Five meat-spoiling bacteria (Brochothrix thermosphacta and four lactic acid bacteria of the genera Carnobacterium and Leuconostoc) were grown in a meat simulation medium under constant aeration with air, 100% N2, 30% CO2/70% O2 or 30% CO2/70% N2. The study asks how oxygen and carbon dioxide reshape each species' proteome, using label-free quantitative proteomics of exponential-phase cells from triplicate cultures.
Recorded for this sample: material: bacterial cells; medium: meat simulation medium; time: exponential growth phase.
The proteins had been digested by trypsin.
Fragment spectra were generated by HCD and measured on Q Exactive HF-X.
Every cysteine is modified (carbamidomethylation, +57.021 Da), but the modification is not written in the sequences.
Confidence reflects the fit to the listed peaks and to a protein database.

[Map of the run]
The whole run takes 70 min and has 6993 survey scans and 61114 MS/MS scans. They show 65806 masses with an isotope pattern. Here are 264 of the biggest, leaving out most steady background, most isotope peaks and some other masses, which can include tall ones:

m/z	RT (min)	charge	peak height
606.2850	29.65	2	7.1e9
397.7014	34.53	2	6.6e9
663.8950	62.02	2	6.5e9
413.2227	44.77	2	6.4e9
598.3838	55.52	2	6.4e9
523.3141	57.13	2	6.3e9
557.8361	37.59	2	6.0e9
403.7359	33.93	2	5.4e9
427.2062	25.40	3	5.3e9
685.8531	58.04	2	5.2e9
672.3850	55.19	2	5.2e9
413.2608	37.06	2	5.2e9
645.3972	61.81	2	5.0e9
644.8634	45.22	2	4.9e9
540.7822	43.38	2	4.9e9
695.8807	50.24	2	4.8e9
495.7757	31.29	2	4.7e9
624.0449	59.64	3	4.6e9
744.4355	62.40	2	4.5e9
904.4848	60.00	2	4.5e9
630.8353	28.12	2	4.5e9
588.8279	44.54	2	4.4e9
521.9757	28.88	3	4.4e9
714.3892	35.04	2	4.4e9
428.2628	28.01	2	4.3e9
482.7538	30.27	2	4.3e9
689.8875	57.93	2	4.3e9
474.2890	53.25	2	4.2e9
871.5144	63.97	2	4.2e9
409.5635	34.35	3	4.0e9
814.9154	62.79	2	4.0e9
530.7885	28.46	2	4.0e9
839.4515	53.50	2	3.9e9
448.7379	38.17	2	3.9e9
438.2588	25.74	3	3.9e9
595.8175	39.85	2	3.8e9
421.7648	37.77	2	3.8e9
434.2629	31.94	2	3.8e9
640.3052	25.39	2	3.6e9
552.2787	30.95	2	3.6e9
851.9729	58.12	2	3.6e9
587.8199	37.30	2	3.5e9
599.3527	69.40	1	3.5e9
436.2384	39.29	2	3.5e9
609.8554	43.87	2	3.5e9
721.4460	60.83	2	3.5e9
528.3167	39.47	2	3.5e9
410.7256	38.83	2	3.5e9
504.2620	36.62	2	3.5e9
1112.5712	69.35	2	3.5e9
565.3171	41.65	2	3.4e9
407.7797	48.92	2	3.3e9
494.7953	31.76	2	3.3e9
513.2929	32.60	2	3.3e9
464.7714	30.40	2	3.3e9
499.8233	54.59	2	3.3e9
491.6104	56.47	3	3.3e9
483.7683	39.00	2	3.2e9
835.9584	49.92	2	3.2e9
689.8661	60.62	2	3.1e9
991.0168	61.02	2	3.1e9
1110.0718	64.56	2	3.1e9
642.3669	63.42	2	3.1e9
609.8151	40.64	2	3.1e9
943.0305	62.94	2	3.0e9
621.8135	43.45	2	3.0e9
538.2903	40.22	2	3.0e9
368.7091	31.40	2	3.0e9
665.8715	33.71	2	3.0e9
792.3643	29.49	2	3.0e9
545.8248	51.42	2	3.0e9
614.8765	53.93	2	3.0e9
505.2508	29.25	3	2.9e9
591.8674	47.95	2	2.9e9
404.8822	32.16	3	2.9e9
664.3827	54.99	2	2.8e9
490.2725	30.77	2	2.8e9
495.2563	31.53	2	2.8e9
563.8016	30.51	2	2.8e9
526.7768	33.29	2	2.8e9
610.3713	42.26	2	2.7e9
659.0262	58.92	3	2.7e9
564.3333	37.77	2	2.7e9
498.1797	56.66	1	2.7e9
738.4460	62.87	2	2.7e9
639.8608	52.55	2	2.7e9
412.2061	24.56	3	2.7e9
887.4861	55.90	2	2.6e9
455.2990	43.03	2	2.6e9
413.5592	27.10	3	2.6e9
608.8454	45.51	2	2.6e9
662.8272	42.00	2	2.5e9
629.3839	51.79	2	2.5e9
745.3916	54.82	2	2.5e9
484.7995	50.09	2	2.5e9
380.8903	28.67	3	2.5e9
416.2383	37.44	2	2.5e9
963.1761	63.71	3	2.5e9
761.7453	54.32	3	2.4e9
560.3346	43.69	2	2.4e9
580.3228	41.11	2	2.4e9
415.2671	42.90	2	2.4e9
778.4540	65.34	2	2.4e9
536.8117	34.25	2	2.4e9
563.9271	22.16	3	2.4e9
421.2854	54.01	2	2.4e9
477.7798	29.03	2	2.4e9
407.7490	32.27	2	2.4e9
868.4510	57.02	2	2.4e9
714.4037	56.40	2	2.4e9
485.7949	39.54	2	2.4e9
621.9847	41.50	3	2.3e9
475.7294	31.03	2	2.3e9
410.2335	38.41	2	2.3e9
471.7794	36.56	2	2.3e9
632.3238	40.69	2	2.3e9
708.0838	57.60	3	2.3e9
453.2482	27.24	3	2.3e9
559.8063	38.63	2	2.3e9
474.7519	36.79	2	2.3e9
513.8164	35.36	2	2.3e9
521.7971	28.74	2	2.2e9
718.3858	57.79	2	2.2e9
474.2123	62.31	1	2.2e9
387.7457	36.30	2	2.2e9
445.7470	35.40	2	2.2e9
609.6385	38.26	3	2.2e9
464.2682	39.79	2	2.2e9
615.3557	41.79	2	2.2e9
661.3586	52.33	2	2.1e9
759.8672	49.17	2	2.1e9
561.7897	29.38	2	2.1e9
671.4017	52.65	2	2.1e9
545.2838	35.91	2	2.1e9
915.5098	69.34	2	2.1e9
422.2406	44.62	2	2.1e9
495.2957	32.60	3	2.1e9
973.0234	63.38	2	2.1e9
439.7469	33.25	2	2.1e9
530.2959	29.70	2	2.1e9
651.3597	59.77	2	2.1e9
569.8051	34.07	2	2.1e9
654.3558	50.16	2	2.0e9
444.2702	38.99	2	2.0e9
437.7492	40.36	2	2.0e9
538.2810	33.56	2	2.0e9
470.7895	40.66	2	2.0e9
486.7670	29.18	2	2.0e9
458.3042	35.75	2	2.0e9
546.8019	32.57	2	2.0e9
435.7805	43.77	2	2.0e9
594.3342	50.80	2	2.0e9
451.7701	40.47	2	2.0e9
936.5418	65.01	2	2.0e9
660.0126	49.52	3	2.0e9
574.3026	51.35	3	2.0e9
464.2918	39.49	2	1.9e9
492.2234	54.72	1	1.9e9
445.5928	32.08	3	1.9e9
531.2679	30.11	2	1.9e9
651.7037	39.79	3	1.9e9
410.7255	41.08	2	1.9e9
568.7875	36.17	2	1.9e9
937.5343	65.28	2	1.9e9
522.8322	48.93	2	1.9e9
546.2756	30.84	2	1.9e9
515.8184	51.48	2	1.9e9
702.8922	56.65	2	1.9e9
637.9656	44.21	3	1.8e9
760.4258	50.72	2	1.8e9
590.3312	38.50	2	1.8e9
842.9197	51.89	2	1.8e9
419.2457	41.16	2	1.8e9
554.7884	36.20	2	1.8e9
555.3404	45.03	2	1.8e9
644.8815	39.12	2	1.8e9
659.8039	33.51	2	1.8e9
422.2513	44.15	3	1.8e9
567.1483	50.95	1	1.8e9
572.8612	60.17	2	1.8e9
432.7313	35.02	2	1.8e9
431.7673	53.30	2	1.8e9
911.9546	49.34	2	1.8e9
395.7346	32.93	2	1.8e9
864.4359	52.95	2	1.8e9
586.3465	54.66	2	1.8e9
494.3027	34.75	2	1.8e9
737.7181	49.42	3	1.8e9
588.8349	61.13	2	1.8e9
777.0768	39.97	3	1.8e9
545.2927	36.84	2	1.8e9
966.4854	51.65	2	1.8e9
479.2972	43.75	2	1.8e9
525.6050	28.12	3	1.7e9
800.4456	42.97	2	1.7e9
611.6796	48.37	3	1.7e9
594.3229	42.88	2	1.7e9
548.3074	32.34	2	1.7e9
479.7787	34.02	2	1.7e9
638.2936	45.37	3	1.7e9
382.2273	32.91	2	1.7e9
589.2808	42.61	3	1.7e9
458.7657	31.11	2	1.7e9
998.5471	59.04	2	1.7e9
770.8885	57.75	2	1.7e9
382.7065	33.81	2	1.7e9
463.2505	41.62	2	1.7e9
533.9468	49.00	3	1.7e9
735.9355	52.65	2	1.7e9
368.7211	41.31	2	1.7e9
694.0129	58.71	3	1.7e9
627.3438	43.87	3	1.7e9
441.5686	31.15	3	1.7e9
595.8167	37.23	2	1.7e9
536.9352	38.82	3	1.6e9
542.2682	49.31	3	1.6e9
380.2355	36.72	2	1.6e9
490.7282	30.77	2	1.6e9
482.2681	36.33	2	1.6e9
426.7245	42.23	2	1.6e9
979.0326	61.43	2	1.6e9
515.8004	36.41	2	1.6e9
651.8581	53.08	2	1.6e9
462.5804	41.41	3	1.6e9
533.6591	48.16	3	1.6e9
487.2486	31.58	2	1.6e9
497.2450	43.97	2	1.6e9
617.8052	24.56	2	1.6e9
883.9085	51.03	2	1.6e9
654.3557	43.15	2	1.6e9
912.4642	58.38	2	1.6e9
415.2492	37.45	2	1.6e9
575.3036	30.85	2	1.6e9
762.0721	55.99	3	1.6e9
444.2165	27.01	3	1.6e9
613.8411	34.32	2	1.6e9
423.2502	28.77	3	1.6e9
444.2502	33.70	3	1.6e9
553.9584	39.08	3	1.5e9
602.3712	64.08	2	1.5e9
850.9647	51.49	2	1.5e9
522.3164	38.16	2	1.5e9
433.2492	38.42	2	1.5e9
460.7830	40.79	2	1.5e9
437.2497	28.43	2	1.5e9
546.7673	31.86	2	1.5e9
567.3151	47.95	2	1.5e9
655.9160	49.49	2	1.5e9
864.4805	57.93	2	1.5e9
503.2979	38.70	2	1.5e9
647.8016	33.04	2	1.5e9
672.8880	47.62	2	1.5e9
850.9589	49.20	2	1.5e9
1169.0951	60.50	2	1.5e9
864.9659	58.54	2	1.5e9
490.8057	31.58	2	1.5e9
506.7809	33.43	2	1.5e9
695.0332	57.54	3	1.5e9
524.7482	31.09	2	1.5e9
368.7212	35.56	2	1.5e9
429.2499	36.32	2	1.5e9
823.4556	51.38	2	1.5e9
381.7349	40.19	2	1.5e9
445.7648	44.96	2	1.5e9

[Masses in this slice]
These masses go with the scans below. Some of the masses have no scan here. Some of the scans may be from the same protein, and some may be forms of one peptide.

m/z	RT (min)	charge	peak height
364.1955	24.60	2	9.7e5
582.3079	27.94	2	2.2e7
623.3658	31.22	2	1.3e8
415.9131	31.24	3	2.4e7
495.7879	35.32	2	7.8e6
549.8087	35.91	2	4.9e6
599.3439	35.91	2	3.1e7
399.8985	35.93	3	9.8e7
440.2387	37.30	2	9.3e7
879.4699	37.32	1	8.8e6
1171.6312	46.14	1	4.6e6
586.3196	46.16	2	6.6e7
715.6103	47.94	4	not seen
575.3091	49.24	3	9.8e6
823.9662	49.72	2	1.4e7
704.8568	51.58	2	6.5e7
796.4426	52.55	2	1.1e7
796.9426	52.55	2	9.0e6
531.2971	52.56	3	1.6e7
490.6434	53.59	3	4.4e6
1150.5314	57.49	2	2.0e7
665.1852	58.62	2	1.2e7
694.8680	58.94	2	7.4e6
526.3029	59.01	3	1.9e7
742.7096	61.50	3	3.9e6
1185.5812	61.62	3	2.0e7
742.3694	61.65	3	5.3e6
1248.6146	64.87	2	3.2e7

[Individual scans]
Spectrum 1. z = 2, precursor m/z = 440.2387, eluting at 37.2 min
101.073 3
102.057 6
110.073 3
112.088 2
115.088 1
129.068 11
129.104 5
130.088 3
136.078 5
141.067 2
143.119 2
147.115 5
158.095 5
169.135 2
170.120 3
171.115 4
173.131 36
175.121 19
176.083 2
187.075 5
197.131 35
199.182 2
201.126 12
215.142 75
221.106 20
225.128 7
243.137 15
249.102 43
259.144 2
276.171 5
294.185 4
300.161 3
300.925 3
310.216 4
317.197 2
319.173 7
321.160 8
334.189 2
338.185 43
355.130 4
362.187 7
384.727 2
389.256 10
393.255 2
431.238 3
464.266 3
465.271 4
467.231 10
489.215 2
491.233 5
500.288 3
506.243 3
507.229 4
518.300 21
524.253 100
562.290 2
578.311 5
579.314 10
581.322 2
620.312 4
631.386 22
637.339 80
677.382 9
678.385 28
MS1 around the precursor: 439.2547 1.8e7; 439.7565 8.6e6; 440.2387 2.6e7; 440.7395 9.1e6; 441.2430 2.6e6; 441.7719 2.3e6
Peaks accounted for: y1 (175.121), y2 (338.185), y3 (467.231), y4 (524.253), y5 (637.339), y5^2 (319.173), b2 (243.137), y1-NH3 (158.095), y2-NH3 (321.160), y4-H2O (506.243), y4-NH3 (507.229), y5-NH3 (620.312), b2-H2O (225.128), a1 (102.057), a2 (215.142), precursor-H2O^2 (431.238), internal-LG-CO (143.119), internal-LG (171.115), internal-GE (187.075), internal-LGE (300.161), imm R-NH3 (112.088), imm Y (136.078)
Interpretation: EILGEYR - 0.99

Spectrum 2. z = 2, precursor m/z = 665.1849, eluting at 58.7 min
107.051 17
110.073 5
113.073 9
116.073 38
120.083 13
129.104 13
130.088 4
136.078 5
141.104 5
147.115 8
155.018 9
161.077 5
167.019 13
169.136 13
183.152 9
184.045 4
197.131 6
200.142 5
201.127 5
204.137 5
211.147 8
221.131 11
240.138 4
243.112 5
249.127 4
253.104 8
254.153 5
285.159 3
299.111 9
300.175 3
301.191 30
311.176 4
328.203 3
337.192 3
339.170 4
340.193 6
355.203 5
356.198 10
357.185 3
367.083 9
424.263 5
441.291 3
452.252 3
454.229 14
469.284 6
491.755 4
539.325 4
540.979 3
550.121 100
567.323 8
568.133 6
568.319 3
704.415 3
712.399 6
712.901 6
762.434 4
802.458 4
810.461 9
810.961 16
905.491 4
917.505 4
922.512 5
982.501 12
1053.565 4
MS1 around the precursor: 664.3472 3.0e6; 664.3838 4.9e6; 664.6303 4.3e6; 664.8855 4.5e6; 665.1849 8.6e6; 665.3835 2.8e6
Peaks accounted for: no assignments
Interpretation: not identified

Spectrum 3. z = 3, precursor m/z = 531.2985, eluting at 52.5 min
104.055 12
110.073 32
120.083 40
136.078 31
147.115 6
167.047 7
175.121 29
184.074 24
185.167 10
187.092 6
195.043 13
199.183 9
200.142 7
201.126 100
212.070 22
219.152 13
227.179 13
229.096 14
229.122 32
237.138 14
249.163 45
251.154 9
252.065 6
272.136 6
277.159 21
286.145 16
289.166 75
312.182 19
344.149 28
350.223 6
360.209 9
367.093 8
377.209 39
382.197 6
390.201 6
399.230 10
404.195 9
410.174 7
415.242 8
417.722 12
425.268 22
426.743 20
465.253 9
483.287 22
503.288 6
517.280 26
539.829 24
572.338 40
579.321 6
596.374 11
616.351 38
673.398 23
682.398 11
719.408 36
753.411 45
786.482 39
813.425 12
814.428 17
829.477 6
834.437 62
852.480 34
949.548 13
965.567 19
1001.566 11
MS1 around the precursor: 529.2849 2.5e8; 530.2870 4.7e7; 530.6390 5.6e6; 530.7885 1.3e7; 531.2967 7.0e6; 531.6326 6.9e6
Peaks accounted for: y1 (175.121), y2 (289.166), y3 (404.195), y4 (517.280), y5 (616.351), y6 (753.411), y6^2 (377.209), y7 (852.480), y7^2 (426.743), y8 (965.567), y8^2 (483.287), y9^2 (539.829), y10^2 (596.374), y12^2 (682.398), b2 (229.096), y2-NH3 (272.136), y12-H2O^2 (673.398), b2-NH3 (212.070), internal-GDL (286.145), internal-IVH (350.223), internal-GDLL (399.230), internal-HVID (465.253), imm H (110.073)
Interpretation: NNGDLLIVHVIDNR - 0.99
Another precursor seems to contribute: DLDFFIHR (2+), giving b2 (229.122), y2 (312.182), b3 (344.149), y3 (425.268), y4 (572.338), y5 (719.408), y6 (834.437)

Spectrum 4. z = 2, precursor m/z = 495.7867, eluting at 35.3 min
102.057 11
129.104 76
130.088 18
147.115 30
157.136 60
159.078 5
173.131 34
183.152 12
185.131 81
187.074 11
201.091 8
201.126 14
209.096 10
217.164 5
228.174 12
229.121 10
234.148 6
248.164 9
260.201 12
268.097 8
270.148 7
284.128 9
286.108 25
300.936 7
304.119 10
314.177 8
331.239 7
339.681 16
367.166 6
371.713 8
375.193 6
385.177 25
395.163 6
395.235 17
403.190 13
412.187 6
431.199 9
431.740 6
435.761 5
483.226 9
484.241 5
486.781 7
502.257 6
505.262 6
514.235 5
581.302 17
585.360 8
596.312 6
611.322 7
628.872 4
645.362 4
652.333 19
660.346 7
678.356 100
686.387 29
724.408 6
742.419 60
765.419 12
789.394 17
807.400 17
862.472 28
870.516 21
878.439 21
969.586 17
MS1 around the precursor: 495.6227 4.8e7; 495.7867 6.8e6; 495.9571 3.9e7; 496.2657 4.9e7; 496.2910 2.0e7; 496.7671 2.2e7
Peaks accounted for: y4 (505.262), y5 (652.333), y6 (765.419), y7 (862.472), y7^2 (431.740), precursor-H2O^2 (486.781)
Interpretation: KPIFAVCR - 0.90
Another precursor seems to contribute: LAEPGEFTK (2+), giving y1 (147.115), b2 (185.131), y2 (248.164), b3 (314.177), y3 (395.235), y5 (581.302), y6 (678.356), y7 (807.400), y8 (878.439)

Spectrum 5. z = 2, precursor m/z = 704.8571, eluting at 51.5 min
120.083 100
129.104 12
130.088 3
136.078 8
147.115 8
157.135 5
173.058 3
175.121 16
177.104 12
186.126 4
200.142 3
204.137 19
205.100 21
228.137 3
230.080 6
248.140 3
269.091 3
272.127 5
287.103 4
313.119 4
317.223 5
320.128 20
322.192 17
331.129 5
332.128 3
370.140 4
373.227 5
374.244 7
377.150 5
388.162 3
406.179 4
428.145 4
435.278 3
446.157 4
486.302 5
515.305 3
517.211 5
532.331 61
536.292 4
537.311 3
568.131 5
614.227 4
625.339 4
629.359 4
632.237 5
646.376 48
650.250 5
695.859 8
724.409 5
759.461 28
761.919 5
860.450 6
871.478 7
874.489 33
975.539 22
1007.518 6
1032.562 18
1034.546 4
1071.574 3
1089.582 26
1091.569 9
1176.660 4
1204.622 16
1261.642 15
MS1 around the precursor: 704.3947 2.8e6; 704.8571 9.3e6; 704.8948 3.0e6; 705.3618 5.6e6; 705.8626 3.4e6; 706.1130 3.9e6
Peaks accounted for: y1 (175.121), y2 (322.192), y3 (435.278), y4 (532.331), y5 (646.376), y6 (759.461), y7 (874.489), y8 (975.539), y9 (1032.562), y10 (1089.582), y11 (1204.622), y12 (1261.642), b2 (205.100), b3 (320.128), b4 (377.150), b7 (650.250), y4-NH3 (515.305), y10-H2O (1071.574), y10-H2O^2 (536.292), b6-H2O (517.211), b7-H2O (632.237), a2 (177.104), internal-GD (173.058), internal-IN-CO (200.142), internal-IN (228.137), internal-GDG (230.080), internal-GDGG (287.103), internal-DGGT (331.129), imm F (120.083)
Interpretation: FGDGGTDINPIFR - 0.99
Another precursor seems to contribute: REPLEVFYGLGK (2+), giving y1 (147.115), y2 (204.137), y3 (317.223), y4 (374.244), y5 (537.311), b5 (625.339), b6 (724.409), b7 (871.478), b8 (1034.546), b9 (1091.569)

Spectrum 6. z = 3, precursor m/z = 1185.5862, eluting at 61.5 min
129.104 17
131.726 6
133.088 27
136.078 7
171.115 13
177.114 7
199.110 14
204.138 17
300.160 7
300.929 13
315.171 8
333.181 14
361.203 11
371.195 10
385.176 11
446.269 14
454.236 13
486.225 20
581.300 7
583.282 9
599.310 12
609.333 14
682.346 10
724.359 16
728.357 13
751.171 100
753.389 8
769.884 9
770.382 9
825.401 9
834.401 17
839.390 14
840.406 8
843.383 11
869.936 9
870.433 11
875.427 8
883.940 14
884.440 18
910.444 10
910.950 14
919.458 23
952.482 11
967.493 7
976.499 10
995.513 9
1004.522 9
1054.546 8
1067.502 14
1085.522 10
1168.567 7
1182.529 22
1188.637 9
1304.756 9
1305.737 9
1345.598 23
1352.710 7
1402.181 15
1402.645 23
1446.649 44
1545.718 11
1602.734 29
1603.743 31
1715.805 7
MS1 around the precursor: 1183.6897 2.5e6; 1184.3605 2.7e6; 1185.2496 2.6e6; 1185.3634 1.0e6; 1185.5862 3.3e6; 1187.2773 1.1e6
Peaks accounted for: y2 (204.138), y3 (333.181), y4 (446.269), y5 (609.333), y6 (724.359), y7 (839.390), y8 (952.482), y9 (1067.502), y10 (1182.529), y11 (1345.598), y12 (1446.649), y13 (1545.718), y14 (1602.734), y15 (1715.805), b2 (199.110), b3 (300.160), b4 (371.195), b5 (486.225), b6 (599.310), b7 (728.357), b8 (843.383), b10 (1085.522), b15^2 (769.884), b16^2 (834.401), b17^2 (883.940), b18^2 (919.458), y1-H2O (129.104), y3-H2O (315.171), b6-H2O (581.300), b11-NH3^2 (583.282), b16-H2O^2 (825.401), b17-NH3^2 (875.427), b18-H2O^2 (910.444), b18-NH3^2 (910.950), b19-NH3^2 (967.493), b20-H2O^2 (995.513), a2 (171.115), internal-PTAD (385.176), internal-PGLAD (454.236), imm Y (136.078), b15^2 isotope (770.382), b17^2 isotope (884.440), y14 isotope (1603.743)
Interpretation: TPTADLEDNKPGLADEVALGVTYDDIDDYLEGK selected as M+2 - 0.70; alternatively TPTADLEDNKPGLADEVALGVTYDDLDDYLEGK selected as M+2 - 0.25

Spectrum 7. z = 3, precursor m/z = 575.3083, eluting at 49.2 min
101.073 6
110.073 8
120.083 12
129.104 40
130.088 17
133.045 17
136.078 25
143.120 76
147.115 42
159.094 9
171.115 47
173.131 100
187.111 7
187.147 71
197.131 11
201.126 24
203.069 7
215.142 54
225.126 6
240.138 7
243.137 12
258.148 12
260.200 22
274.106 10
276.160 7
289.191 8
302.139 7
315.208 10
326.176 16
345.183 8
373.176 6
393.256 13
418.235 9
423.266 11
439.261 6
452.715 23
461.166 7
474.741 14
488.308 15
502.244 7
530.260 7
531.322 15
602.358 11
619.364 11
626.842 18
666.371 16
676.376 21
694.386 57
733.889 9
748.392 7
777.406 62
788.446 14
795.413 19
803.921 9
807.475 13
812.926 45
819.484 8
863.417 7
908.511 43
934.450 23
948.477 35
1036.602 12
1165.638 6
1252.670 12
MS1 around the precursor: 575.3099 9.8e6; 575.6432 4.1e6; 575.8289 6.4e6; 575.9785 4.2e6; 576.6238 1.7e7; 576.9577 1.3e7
Peaks accounted for: y1 (147.115), y2 (260.200), y3 (423.266), y5 (666.371), y6 (795.413), y8 (1036.602), y9 (1165.638), y10 (1252.670), y10^2 (626.842), y11^2 (676.376), y12^2 (733.889), y13^2 (777.406), y14^2 (812.926), b2 (171.115), b3 (258.148), b4 (373.176), y1-H2O (129.104), y1-NH3 (130.088), y14-H2O^2 (803.921), b3-H2O (240.138), a2 (143.120), a4 (345.183), internal-ASD (274.106), internal-SDV (302.139), imm Y (136.078), imm W (159.094)
Interpretation: VASDVSEKIEGWYLK - 0.99

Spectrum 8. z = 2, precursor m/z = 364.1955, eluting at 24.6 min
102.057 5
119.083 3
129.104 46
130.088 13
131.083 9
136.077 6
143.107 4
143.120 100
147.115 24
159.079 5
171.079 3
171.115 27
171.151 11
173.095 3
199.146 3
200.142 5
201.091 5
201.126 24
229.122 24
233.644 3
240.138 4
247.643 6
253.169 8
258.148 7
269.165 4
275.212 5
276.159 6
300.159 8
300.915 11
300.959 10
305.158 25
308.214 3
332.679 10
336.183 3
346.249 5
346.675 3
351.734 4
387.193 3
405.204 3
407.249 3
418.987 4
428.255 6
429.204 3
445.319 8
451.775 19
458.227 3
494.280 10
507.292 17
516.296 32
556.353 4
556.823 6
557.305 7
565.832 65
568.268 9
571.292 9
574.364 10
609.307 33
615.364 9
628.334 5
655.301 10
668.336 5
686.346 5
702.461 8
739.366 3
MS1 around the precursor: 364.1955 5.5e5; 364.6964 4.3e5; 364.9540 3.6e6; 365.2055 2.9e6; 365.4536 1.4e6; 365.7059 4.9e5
Peaks accounted for: no assignments
Interpretation: unidentified

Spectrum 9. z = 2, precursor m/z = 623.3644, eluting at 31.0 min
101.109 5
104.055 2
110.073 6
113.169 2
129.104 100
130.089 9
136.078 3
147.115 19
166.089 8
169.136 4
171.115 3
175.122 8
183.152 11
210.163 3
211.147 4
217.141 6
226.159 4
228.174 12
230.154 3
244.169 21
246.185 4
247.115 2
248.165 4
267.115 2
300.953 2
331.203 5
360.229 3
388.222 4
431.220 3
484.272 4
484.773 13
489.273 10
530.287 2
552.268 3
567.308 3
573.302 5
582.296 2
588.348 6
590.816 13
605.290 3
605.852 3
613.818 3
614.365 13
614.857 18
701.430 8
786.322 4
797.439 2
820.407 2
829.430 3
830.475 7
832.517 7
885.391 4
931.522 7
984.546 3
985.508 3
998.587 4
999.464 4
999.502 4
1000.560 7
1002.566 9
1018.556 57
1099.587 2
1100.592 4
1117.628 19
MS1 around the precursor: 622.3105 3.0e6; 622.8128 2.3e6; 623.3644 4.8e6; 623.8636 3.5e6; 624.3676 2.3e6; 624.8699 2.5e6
Peaks accounted for: y1 (147.115), y2 (244.169), y3 (331.203), y4 (388.222), y5 (489.273), y6 (588.348), y7 (701.430), y8 (830.475), y9 (931.522), y10 (1018.556), y11 (1117.628), b2 (228.174), b10 (1002.566), y1-H2O (129.104), y1-NH3 (130.089), y2-H2O (226.159), y11-NH3 (1100.592), b2-H2O (210.163), b2-NH3 (211.147), b10-H2O (984.546), a1 (101.109), precursor-H2O^2 (614.365), precursor-NH3^2 (614.857), internal-STEL (431.220)
Interpretation: KVSTELVTGSPK - 0.99

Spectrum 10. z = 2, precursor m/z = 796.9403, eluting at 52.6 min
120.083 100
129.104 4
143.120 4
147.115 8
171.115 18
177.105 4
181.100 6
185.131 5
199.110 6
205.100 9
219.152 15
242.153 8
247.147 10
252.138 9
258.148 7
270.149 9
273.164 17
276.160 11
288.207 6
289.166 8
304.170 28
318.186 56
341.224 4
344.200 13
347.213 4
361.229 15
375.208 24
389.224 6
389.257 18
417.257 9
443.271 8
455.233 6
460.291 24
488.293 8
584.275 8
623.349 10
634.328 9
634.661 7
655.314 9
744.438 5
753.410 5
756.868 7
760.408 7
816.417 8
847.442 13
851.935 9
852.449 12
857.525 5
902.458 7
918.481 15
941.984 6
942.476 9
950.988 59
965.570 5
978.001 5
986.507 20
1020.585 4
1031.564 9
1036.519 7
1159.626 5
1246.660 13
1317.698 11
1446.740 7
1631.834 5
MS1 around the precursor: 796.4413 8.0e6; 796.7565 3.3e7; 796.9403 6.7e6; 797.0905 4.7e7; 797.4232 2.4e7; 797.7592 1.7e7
Peaks accounted for: y2 (289.166), y6 (753.410), y8 (965.570)
Interpretation: NN[+0.9840]GDLLIVHVIDNR - 0.10; alternatively FSVRTIEGNLSIEK - 0.10; alternatively N[+0.9840]NGDLLIVHVIDNR - 0.05; alternatively something unlisted - 0.75

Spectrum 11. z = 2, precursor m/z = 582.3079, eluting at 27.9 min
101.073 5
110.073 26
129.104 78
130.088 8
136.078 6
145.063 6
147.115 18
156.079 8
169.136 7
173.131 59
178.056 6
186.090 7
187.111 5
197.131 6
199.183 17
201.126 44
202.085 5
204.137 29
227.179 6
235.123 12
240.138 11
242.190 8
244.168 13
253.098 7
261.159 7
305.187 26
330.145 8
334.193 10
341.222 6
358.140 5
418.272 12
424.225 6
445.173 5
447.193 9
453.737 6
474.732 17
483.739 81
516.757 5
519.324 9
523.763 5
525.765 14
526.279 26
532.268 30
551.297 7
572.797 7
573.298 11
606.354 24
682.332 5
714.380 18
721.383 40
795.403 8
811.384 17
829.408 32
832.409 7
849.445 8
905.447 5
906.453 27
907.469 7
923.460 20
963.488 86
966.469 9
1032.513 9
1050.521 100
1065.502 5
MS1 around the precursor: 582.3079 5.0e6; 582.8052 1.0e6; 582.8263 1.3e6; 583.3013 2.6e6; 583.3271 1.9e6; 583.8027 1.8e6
Peaks accounted for: y1 (147.115), y2 (204.137), y3 (305.187), y4 (418.272), y5 (519.324), y6 (606.354), y7 (721.383), y8 (849.445), y9^2 (453.737), y10 (963.488), y11 (1050.521), y11^2 (525.765), b2 (201.126), y1-H2O (129.104), y1-NH3 (130.088), y2-NH3 (187.111), y8-NH3 (832.409), y11-H2O (1032.513), y11-H2O^2 (516.757), b3-H2O (240.138), a2 (173.131), precursor-H2O^2 (573.298), internal-SG (145.063), internal-GQ (186.090), internal-SGG (202.085), internal-SGGQ (330.145), internal-GGQD (358.140), imm Q (101.073)
Interpretation: ISGGQDSTLTGK - 0.99

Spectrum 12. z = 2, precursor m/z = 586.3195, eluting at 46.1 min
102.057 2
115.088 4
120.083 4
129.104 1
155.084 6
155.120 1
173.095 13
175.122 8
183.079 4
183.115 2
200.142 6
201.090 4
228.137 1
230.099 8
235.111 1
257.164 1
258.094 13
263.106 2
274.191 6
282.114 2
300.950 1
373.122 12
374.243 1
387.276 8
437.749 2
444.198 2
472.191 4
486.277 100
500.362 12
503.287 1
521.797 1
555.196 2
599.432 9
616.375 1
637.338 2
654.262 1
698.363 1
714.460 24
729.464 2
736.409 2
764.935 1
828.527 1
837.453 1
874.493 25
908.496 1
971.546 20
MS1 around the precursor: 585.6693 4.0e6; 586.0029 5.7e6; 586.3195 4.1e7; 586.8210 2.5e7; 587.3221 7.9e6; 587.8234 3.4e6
Peaks accounted for: y1 (175.122), y2 (274.191), y3 (387.276), y4 (500.362), y5 (599.432), y6 (714.460), y7 (874.493), y7^2 (437.749), y8 (971.546), y8^2 (486.277), y9^2 (521.797), b2 (201.090), y2-NH3 (257.164), b2-H2O (183.079), b5-H2O (555.196), b6-H2O (654.262), a1 (102.057), a2 (173.095), internal-PC-CO (230.099), internal-PC (258.094), internal-PCD (373.122), internal-PCDV (472.191), internal-PCDVLI (698.363)
Interpretation: EAPCDVLIVR - 0.99
Another precursor seems to contribute: FDATVEVAYR (2+), giving b2 (263.106), y5 (637.338), y6 (736.409), y7 (837.453), y8 (908.496)

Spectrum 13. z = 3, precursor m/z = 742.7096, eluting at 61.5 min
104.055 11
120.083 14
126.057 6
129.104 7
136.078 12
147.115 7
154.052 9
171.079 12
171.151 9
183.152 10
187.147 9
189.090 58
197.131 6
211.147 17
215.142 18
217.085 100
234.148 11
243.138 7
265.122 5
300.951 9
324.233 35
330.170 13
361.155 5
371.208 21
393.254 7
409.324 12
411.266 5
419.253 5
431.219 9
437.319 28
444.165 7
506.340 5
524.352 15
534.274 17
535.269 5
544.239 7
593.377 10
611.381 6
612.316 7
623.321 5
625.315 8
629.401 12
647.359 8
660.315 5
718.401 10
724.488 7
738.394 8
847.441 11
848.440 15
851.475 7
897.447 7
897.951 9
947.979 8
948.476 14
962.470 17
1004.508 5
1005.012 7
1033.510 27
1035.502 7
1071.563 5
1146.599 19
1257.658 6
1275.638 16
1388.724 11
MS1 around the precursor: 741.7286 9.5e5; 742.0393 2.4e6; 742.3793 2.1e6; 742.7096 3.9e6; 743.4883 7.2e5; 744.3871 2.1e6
Peaks accounted for: y1 (147.115), y2 (234.148), y3 (371.208), y4 (534.274), y5 (647.359), y6 (718.401), y7 (847.441), y8 (962.470), y9 (1033.510), y10 (1146.599), y11 (1275.638), y12 (1388.724), y16^2 (897.447), y17^2 (947.979), b2 (217.085), b3 (330.170), b4 (431.219), y1-H2O (129.104), a2 (189.090), internal-IT-CO (187.147), internal-IT-H2O (197.131), internal-IT (215.142), internal-EI (243.138), imm F (120.083), imm Y (136.078), y7 isotope (848.440), y16^2 isotope (897.951), y17^2 isotope (948.476)
Interpretation: SEITSNGFLELADEALYHSK selected as M+2 - 0.90; alternatively SEITSN[+0.9840]GFLELADEALYHSK selected as M+1 - 0.10

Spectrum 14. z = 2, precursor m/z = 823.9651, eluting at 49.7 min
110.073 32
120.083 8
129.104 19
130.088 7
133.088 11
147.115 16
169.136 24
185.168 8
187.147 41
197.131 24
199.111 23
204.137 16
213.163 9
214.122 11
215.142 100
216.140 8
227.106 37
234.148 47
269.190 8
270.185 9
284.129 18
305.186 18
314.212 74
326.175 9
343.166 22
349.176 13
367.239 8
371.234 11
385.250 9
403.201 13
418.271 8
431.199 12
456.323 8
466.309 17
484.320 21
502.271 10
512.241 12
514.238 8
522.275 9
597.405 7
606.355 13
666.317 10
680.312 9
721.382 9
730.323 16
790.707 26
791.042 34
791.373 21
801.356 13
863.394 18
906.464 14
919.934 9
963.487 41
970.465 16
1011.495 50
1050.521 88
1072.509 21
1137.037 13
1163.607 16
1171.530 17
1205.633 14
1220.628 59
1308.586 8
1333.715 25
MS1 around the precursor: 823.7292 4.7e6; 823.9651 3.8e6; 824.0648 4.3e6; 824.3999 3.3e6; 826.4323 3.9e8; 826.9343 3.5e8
Relative to scan 11, this peptide measures about 483.31 Da heavier. The peaks in common include scan 11's y1, y2, y3, y4, y6, y7, y10 and y11.
Peaks accounted for: y1 (147.115), y2 (204.137), y3 (305.186), y4 (418.271), y6 (606.355), y7 (721.382), y9 (906.464), y10 (963.487), y11 (1050.521), y12 (1163.607), y13 (1220.628), y14 (1333.715), b2 (215.142), b3 (314.212), b5 (484.320), b6 (597.405), y1-H2O (129.104), y1-NH3 (130.088), b2-H2O (197.131), b5-H2O (466.309), a2 (187.147), a5 (456.323), internal-LV-CO (185.168), internal-LV (213.163), internal-VLG (270.185), internal-LGIS (371.234)
Interpretation: TLVLGISGGQDSTLTGK - 0.99
Another precursor seems to contribute: VPEGFTISATSAHCPIASMYDSK (3+), giving y2 (234.148), b3 (326.175), y3 (349.176), y4 (512.241), y6 (730.323), y7 (801.356), y9 (1011.495), y10 (1171.530), y11 (1308.586)

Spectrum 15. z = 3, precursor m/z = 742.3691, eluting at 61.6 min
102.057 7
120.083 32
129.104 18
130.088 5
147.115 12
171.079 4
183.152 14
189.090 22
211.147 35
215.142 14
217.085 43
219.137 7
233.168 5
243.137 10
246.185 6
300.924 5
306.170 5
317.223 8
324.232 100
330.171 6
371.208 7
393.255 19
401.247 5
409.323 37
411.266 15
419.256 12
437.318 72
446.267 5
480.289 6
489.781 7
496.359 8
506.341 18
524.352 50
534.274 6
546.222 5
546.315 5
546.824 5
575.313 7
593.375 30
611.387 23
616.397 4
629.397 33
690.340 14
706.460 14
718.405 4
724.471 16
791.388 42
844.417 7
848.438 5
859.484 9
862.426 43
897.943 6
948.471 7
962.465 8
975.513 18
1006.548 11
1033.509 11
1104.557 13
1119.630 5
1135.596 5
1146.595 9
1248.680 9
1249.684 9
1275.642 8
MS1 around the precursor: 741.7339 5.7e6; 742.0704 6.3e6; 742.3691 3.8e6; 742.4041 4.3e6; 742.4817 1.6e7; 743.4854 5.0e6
Peaks accounted for: y1 (147.115), y3 (371.208), y4 (534.274), y6 (718.405), y8 (962.465), y9 (1033.509), y10 (1146.595), y11 (1275.642), y16^2 (897.943), y17^2 (948.471), b2 (217.085), b3 (330.171), y1-H2O (129.104), y1-NH3 (130.088), a2 (189.090), imm E (102.057), imm F (120.083)
Interpretation: SEITSN[+0.9840]GFLELADEALYHSK - 0.90

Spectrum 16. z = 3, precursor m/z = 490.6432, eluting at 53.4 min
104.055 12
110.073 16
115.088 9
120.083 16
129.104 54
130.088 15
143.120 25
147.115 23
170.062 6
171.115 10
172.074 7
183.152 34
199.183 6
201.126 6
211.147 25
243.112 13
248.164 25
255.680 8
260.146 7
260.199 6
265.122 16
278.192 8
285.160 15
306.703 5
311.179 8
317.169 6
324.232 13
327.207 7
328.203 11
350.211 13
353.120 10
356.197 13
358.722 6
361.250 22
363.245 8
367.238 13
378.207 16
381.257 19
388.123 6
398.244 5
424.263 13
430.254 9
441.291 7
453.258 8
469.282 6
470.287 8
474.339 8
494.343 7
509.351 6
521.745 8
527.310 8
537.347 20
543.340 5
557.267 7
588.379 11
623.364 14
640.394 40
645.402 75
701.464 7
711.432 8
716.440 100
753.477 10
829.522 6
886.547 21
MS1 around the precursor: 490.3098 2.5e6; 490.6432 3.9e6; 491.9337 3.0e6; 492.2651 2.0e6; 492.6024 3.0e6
Peaks accounted for: y1 (147.115), y2 (248.164), y3 (361.250), y4 (474.339), y5 (588.379), y6 (645.402), y7 (716.440), y7^2 (358.722), y8 (829.522), y9 (886.547), b2 (260.146), b4 (470.287), b6 (640.394), b7 (753.477), y1-H2O (129.104), y1-NH3 (130.088), y7-NH3^2 (350.211), b4-NH3 (453.258), b6-NH3 (623.364), internal-IG-CO (143.120), internal-IG (171.115), internal-GN (172.074), internal-PI-CO (183.152), internal-PI (211.147), internal-AGN (243.112), internal-GNL (285.160), internal-PII (324.232), internal-IAGN (356.197), internal-PIIG (381.257), internal-GNLL (398.244), internal-PIIGI (494.343), imm M (104.055)
Interpretation: MKPIIGIAGNLLTK selected as M+1 - 0.99

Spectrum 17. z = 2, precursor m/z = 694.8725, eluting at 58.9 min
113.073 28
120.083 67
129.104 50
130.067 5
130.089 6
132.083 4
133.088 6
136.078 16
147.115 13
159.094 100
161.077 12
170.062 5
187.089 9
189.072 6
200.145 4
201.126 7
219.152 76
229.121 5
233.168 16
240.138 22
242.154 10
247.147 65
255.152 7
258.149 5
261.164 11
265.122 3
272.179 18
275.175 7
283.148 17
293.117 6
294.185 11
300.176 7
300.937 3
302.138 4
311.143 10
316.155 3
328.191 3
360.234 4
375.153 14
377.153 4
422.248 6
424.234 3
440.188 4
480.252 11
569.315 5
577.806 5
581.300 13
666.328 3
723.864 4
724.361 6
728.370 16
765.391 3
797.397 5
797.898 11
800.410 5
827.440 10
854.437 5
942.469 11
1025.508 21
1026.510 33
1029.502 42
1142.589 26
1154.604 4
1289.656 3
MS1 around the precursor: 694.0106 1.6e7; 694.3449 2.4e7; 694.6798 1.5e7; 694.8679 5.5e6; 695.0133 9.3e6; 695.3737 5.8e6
Peaks accounted for: y1 (147.115), y2 (294.185), y4 (480.252), y5 (581.300), y6 (728.370), y7 (827.440), y8 (942.469), y9 (1029.502), y10 (1142.589), y11 (1289.656), b2 (247.147), b3 (360.234), y1-H2O (129.104), y1-NH3 (130.089), a2 (219.152), internal-IS (201.126), internal-FI-CO (233.168), internal-FI (261.164), internal-SDV (302.138), internal-ISD (316.155), imm F (120.083)
Interpretation: VFISDVFTGEFK - 0.90
Another precursor seems to contribute: GMWLFYEKPETEFFGAK (3+), giving b2 (189.072), y3 (275.175), b3 (375.153), y4 (422.248), y5 (569.315), y9 (1025.508)

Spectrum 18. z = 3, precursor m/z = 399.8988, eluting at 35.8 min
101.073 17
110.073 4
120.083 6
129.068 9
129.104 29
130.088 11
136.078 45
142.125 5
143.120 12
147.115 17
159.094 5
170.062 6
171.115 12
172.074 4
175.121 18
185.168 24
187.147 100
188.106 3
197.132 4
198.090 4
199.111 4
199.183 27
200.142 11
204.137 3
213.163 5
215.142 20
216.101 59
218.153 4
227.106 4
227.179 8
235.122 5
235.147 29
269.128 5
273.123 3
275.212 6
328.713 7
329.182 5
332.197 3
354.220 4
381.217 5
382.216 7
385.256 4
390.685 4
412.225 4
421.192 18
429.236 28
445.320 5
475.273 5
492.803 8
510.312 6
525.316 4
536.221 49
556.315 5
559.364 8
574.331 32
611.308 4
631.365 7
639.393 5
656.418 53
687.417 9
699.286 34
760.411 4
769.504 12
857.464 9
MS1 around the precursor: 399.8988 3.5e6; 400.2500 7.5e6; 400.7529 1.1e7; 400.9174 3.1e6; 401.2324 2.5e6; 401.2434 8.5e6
Peaks accounted for: y1 (147.115), y2 (218.153), y3 (381.217), y5 (631.365), y6 (760.411), y7 (857.464), y7^2 (429.236), y9^3 (329.182), b2 (213.163), y1-H2O (129.104), y1-NH3 (130.088), y2-H2O (200.142), a2 (185.168), imm H (110.073), imm Y (136.078)
Interpretation: VLGAPEHLYAK - 0.99

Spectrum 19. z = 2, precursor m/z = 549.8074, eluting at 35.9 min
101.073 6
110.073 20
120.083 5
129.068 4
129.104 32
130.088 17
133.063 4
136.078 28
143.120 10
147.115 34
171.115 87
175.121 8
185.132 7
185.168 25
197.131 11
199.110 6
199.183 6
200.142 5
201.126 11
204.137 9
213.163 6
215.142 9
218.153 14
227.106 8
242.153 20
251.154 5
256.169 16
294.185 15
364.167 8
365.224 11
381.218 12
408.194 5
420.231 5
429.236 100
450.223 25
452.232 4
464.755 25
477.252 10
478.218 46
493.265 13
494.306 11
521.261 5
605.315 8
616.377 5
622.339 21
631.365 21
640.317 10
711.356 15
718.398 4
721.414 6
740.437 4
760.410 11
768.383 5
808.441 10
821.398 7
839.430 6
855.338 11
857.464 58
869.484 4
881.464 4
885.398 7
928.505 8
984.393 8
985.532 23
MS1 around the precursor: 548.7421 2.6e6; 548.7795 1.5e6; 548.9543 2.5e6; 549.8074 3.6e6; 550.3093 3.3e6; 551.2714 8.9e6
Relative to scan 18, this peptide measures about 99.07 Da lighter. The two peak together, so the shorter may have broken off the longer in the ion source. Shared peaks include that scan's y1, y2, y3, y5, y6, y7 and y7^2.
Peaks accounted for: y1 (147.115), y2 (218.153), y3 (381.218), y4 (494.306), y5 (631.365), y6 (760.410), y7 (857.464), y7^2 (429.236), y8 (928.505), y8^2 (464.755), y9 (985.532), y9^2 (493.265), b2 (171.115), b3 (242.153), b6 (605.315), b7 (718.398), b8 (881.464), y1-H2O (129.104), y1-NH3 (130.088), y2-H2O (200.142), y2-NH3 (201.126), y7-H2O^2 (420.231), a2 (143.120), internal-GA-CO (101.073), internal-GA (129.068), internal-PE-CO (199.110), internal-PE (227.106), internal-HL (251.154), internal-PEH (364.167), internal-PEHL (477.252), internal-PEHLY (640.317), internal-PEHLYA (711.356), imm H (110.073), imm Y (136.078)
Interpretation: LGAPEHLYAK - 0.99

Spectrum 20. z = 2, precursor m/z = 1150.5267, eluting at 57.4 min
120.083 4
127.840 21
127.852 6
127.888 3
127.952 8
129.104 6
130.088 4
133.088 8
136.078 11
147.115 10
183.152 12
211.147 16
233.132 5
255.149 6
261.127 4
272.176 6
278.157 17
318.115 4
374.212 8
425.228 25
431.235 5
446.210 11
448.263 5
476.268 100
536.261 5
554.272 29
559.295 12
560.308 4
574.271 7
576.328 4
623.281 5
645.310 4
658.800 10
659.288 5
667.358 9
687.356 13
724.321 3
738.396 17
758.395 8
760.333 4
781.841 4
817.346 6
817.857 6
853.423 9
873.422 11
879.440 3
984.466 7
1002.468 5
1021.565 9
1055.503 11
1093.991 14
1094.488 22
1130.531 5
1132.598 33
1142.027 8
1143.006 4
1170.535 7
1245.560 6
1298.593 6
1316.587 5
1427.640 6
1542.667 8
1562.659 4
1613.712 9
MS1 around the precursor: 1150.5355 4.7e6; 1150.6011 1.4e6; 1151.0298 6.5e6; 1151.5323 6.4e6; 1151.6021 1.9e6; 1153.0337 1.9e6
Peaks accounted for: y1 (147.115), y2 (278.157), y3 (425.228), y4 (554.272), y5 (667.358), y6 (738.396), y7 (853.423), y8 (984.466), y9 (1055.503), y10 (1170.535), y11 (1298.593), y12 (1427.640), y13 (1542.667), y14 (1613.712), y19^2 (1093.991), b2 (211.147), b3 (374.212), b4 (431.235), b5 (559.295), b6 (687.356), b7 (758.395), b8 (873.422), b9 (1002.468), b10 (1130.531), b11 (1245.560), b12 (1316.587), b14 (1562.659), y1-H2O (129.104), y1-NH3 (130.088), y2-NH3 (261.127), y4-H2O (536.261), a2 (183.152), precursor-NH3^2 (1142.027), internal-DAM (318.115), internal-PYGQ (446.210), internal-PYGQQ (574.271), internal-PYGQQA (645.310), imm F (120.083), imm Y (136.078), y19^2 isotope (1094.488)
Interpretation: LPYGQQADEQDAMDAIEFMK - 0.99

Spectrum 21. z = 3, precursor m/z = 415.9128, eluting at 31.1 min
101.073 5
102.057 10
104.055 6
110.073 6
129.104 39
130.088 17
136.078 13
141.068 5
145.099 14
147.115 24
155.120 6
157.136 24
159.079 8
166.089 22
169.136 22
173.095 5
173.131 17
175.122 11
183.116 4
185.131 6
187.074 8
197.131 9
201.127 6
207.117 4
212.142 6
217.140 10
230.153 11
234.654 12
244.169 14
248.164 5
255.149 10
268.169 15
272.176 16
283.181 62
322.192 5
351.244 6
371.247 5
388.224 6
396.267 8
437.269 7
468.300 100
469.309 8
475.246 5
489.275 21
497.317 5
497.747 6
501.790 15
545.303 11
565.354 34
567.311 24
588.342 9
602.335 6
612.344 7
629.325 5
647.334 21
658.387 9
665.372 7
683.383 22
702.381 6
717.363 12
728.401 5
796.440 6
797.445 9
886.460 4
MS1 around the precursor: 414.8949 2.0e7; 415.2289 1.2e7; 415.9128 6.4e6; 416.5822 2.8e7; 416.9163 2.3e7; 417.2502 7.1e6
Same neutral mass as scan 9, at another charge and at about the same time. The peaks in common include that scan's y1, y2, y4, y5 and y6.
Peaks accounted for: y1 (147.115), y2 (244.169), y4 (388.224), y5 (489.275), y6 (588.342), b5 (545.303), b6 (658.387), y1-H2O (129.104), y1-NH3 (130.088), imm E (102.057)
Interpretation: KVSTELVTGSPK - 0.90

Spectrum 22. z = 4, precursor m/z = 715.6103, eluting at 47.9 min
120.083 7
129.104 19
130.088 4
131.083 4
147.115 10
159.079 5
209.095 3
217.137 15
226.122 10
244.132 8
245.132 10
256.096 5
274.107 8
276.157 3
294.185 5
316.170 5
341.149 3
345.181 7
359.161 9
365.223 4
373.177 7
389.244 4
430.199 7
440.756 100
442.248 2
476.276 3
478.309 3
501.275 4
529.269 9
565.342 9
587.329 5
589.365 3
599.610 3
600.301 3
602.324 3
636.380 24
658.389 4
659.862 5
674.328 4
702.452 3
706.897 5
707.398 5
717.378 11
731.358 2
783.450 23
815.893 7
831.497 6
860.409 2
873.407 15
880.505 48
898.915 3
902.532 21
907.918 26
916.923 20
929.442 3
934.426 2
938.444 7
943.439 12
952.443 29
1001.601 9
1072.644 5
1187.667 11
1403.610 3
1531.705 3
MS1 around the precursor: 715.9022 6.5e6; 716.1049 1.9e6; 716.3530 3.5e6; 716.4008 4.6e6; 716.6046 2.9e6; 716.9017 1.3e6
Peaks accounted for: no assignments
Interpretation: unidentified

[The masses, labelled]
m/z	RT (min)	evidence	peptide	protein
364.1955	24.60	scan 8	unlabelled	-
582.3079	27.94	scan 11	ISGGQDSTLTGK	nadE
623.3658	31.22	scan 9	KVSTELVTGSPK	Universal stress protein (A0A2R7ZZ80)
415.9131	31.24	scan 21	KVSTELVTGSPK	Universal stress protein (A0A2R7ZZ80)
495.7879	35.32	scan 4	KPIFAVCR	Gamma-glutamyl-gamma-aminobutyrate hydrolase family protein (A0AAW8RAF9)
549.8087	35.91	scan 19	LGAPEHLYAK	nadE
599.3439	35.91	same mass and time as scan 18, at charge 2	VLGAPEHLYAK	nadE
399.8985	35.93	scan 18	VLGAPEHLYAK	nadE
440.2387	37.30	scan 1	EILGEYR	Universal stress protein (A0A2R7ZZ80)
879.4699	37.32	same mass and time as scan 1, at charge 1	EILGEYR	Universal stress protein (A0A2R7ZZ80)
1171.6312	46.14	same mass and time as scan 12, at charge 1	EAPCDVLIVR	Universal stress protein (A0A2R7ZZ80)
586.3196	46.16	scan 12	EAPCDVLIVR	Universal stress protein (A0A2R7ZZ80)
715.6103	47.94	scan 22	unlabelled	-
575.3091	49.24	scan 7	VASDVSEKIEGWYLK	nadE
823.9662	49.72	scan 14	TLVLGISGGQDSTLTGK	nadE
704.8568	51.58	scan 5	FGDGGTDINPIFR	nadE
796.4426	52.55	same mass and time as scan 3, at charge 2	NNGDLLIVHVIDNR	Universal stress protein (A0A2R7ZZ80)
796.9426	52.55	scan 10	NN[+0.9840]GDLLIVHVIDNR (only a guess)	Universal stress protein (A0A2R7ZZ80), if the peptide is right
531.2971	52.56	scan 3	NNGDLLIVHVIDNR	Universal stress protein (A0A2R7ZZ80)
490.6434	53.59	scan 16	MKPIIGIAGNLLTK selected as M+1	Gamma-glutamyl-gamma-aminobutyrate hydrolase family protein (A0AAW8RAF9)
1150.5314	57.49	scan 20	LPYGQQADEQDAMDAIEFMK	nadE
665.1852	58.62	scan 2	unlabelled	-
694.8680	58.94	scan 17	VFISDVFTGEFK	GGDEF domain-containing protein (A0A7Z8D0U9)
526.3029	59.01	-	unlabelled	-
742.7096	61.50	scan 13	SEITSNGFLELADEALYHSK selected as M+2	GGDEF domain-containing protein (A0A7Z8D0U9)
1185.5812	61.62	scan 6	TPTADLEDNKPGLADEVALGVTYDDIDDYLEGK selected as M+2 (I or L uncertain)	nadE
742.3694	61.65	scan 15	SEITSN[+0.9840]GFLELADEALYHSK	GGDEF domain-containing protein (A0A7Z8D0U9)
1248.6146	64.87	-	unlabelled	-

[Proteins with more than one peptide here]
- Scans 1, 3, 9, 12 and 21: 4 peptides of Universal stress protein (MX635_07415, A0A2R7ZZ80). These scans cover residues 45-58, 81-87, 97-108 and 149-158 of its 164 residues. Scan 10 may belong here too.
- Scans 4 and 16: 2 peptides of Gamma-glutamyl-gamma-aminobutyrate hydrolase family protein (MX635_10130, A0AAW8RAF9). These scans cover residues 1-14 and 107-114 of its 240 residues.
- Scans 5, 6, 7, 11, 14, 18, 19 and 20: 8 peptides of NH(3)-dependent NAD(+) synthetase (nadE, A0A7Z8D0T2). These scans cover residues 43-59, 84-103, 175-187, 199-242 and 244-258 of its 275 residues.
- Scans 13, 15 and 17: 2 peptides of GGDEF domain-containing protein (CKN69_00085, A0A7Z8D0U9). These scans cover residues 347-366 and 373-384 of its 384 residues.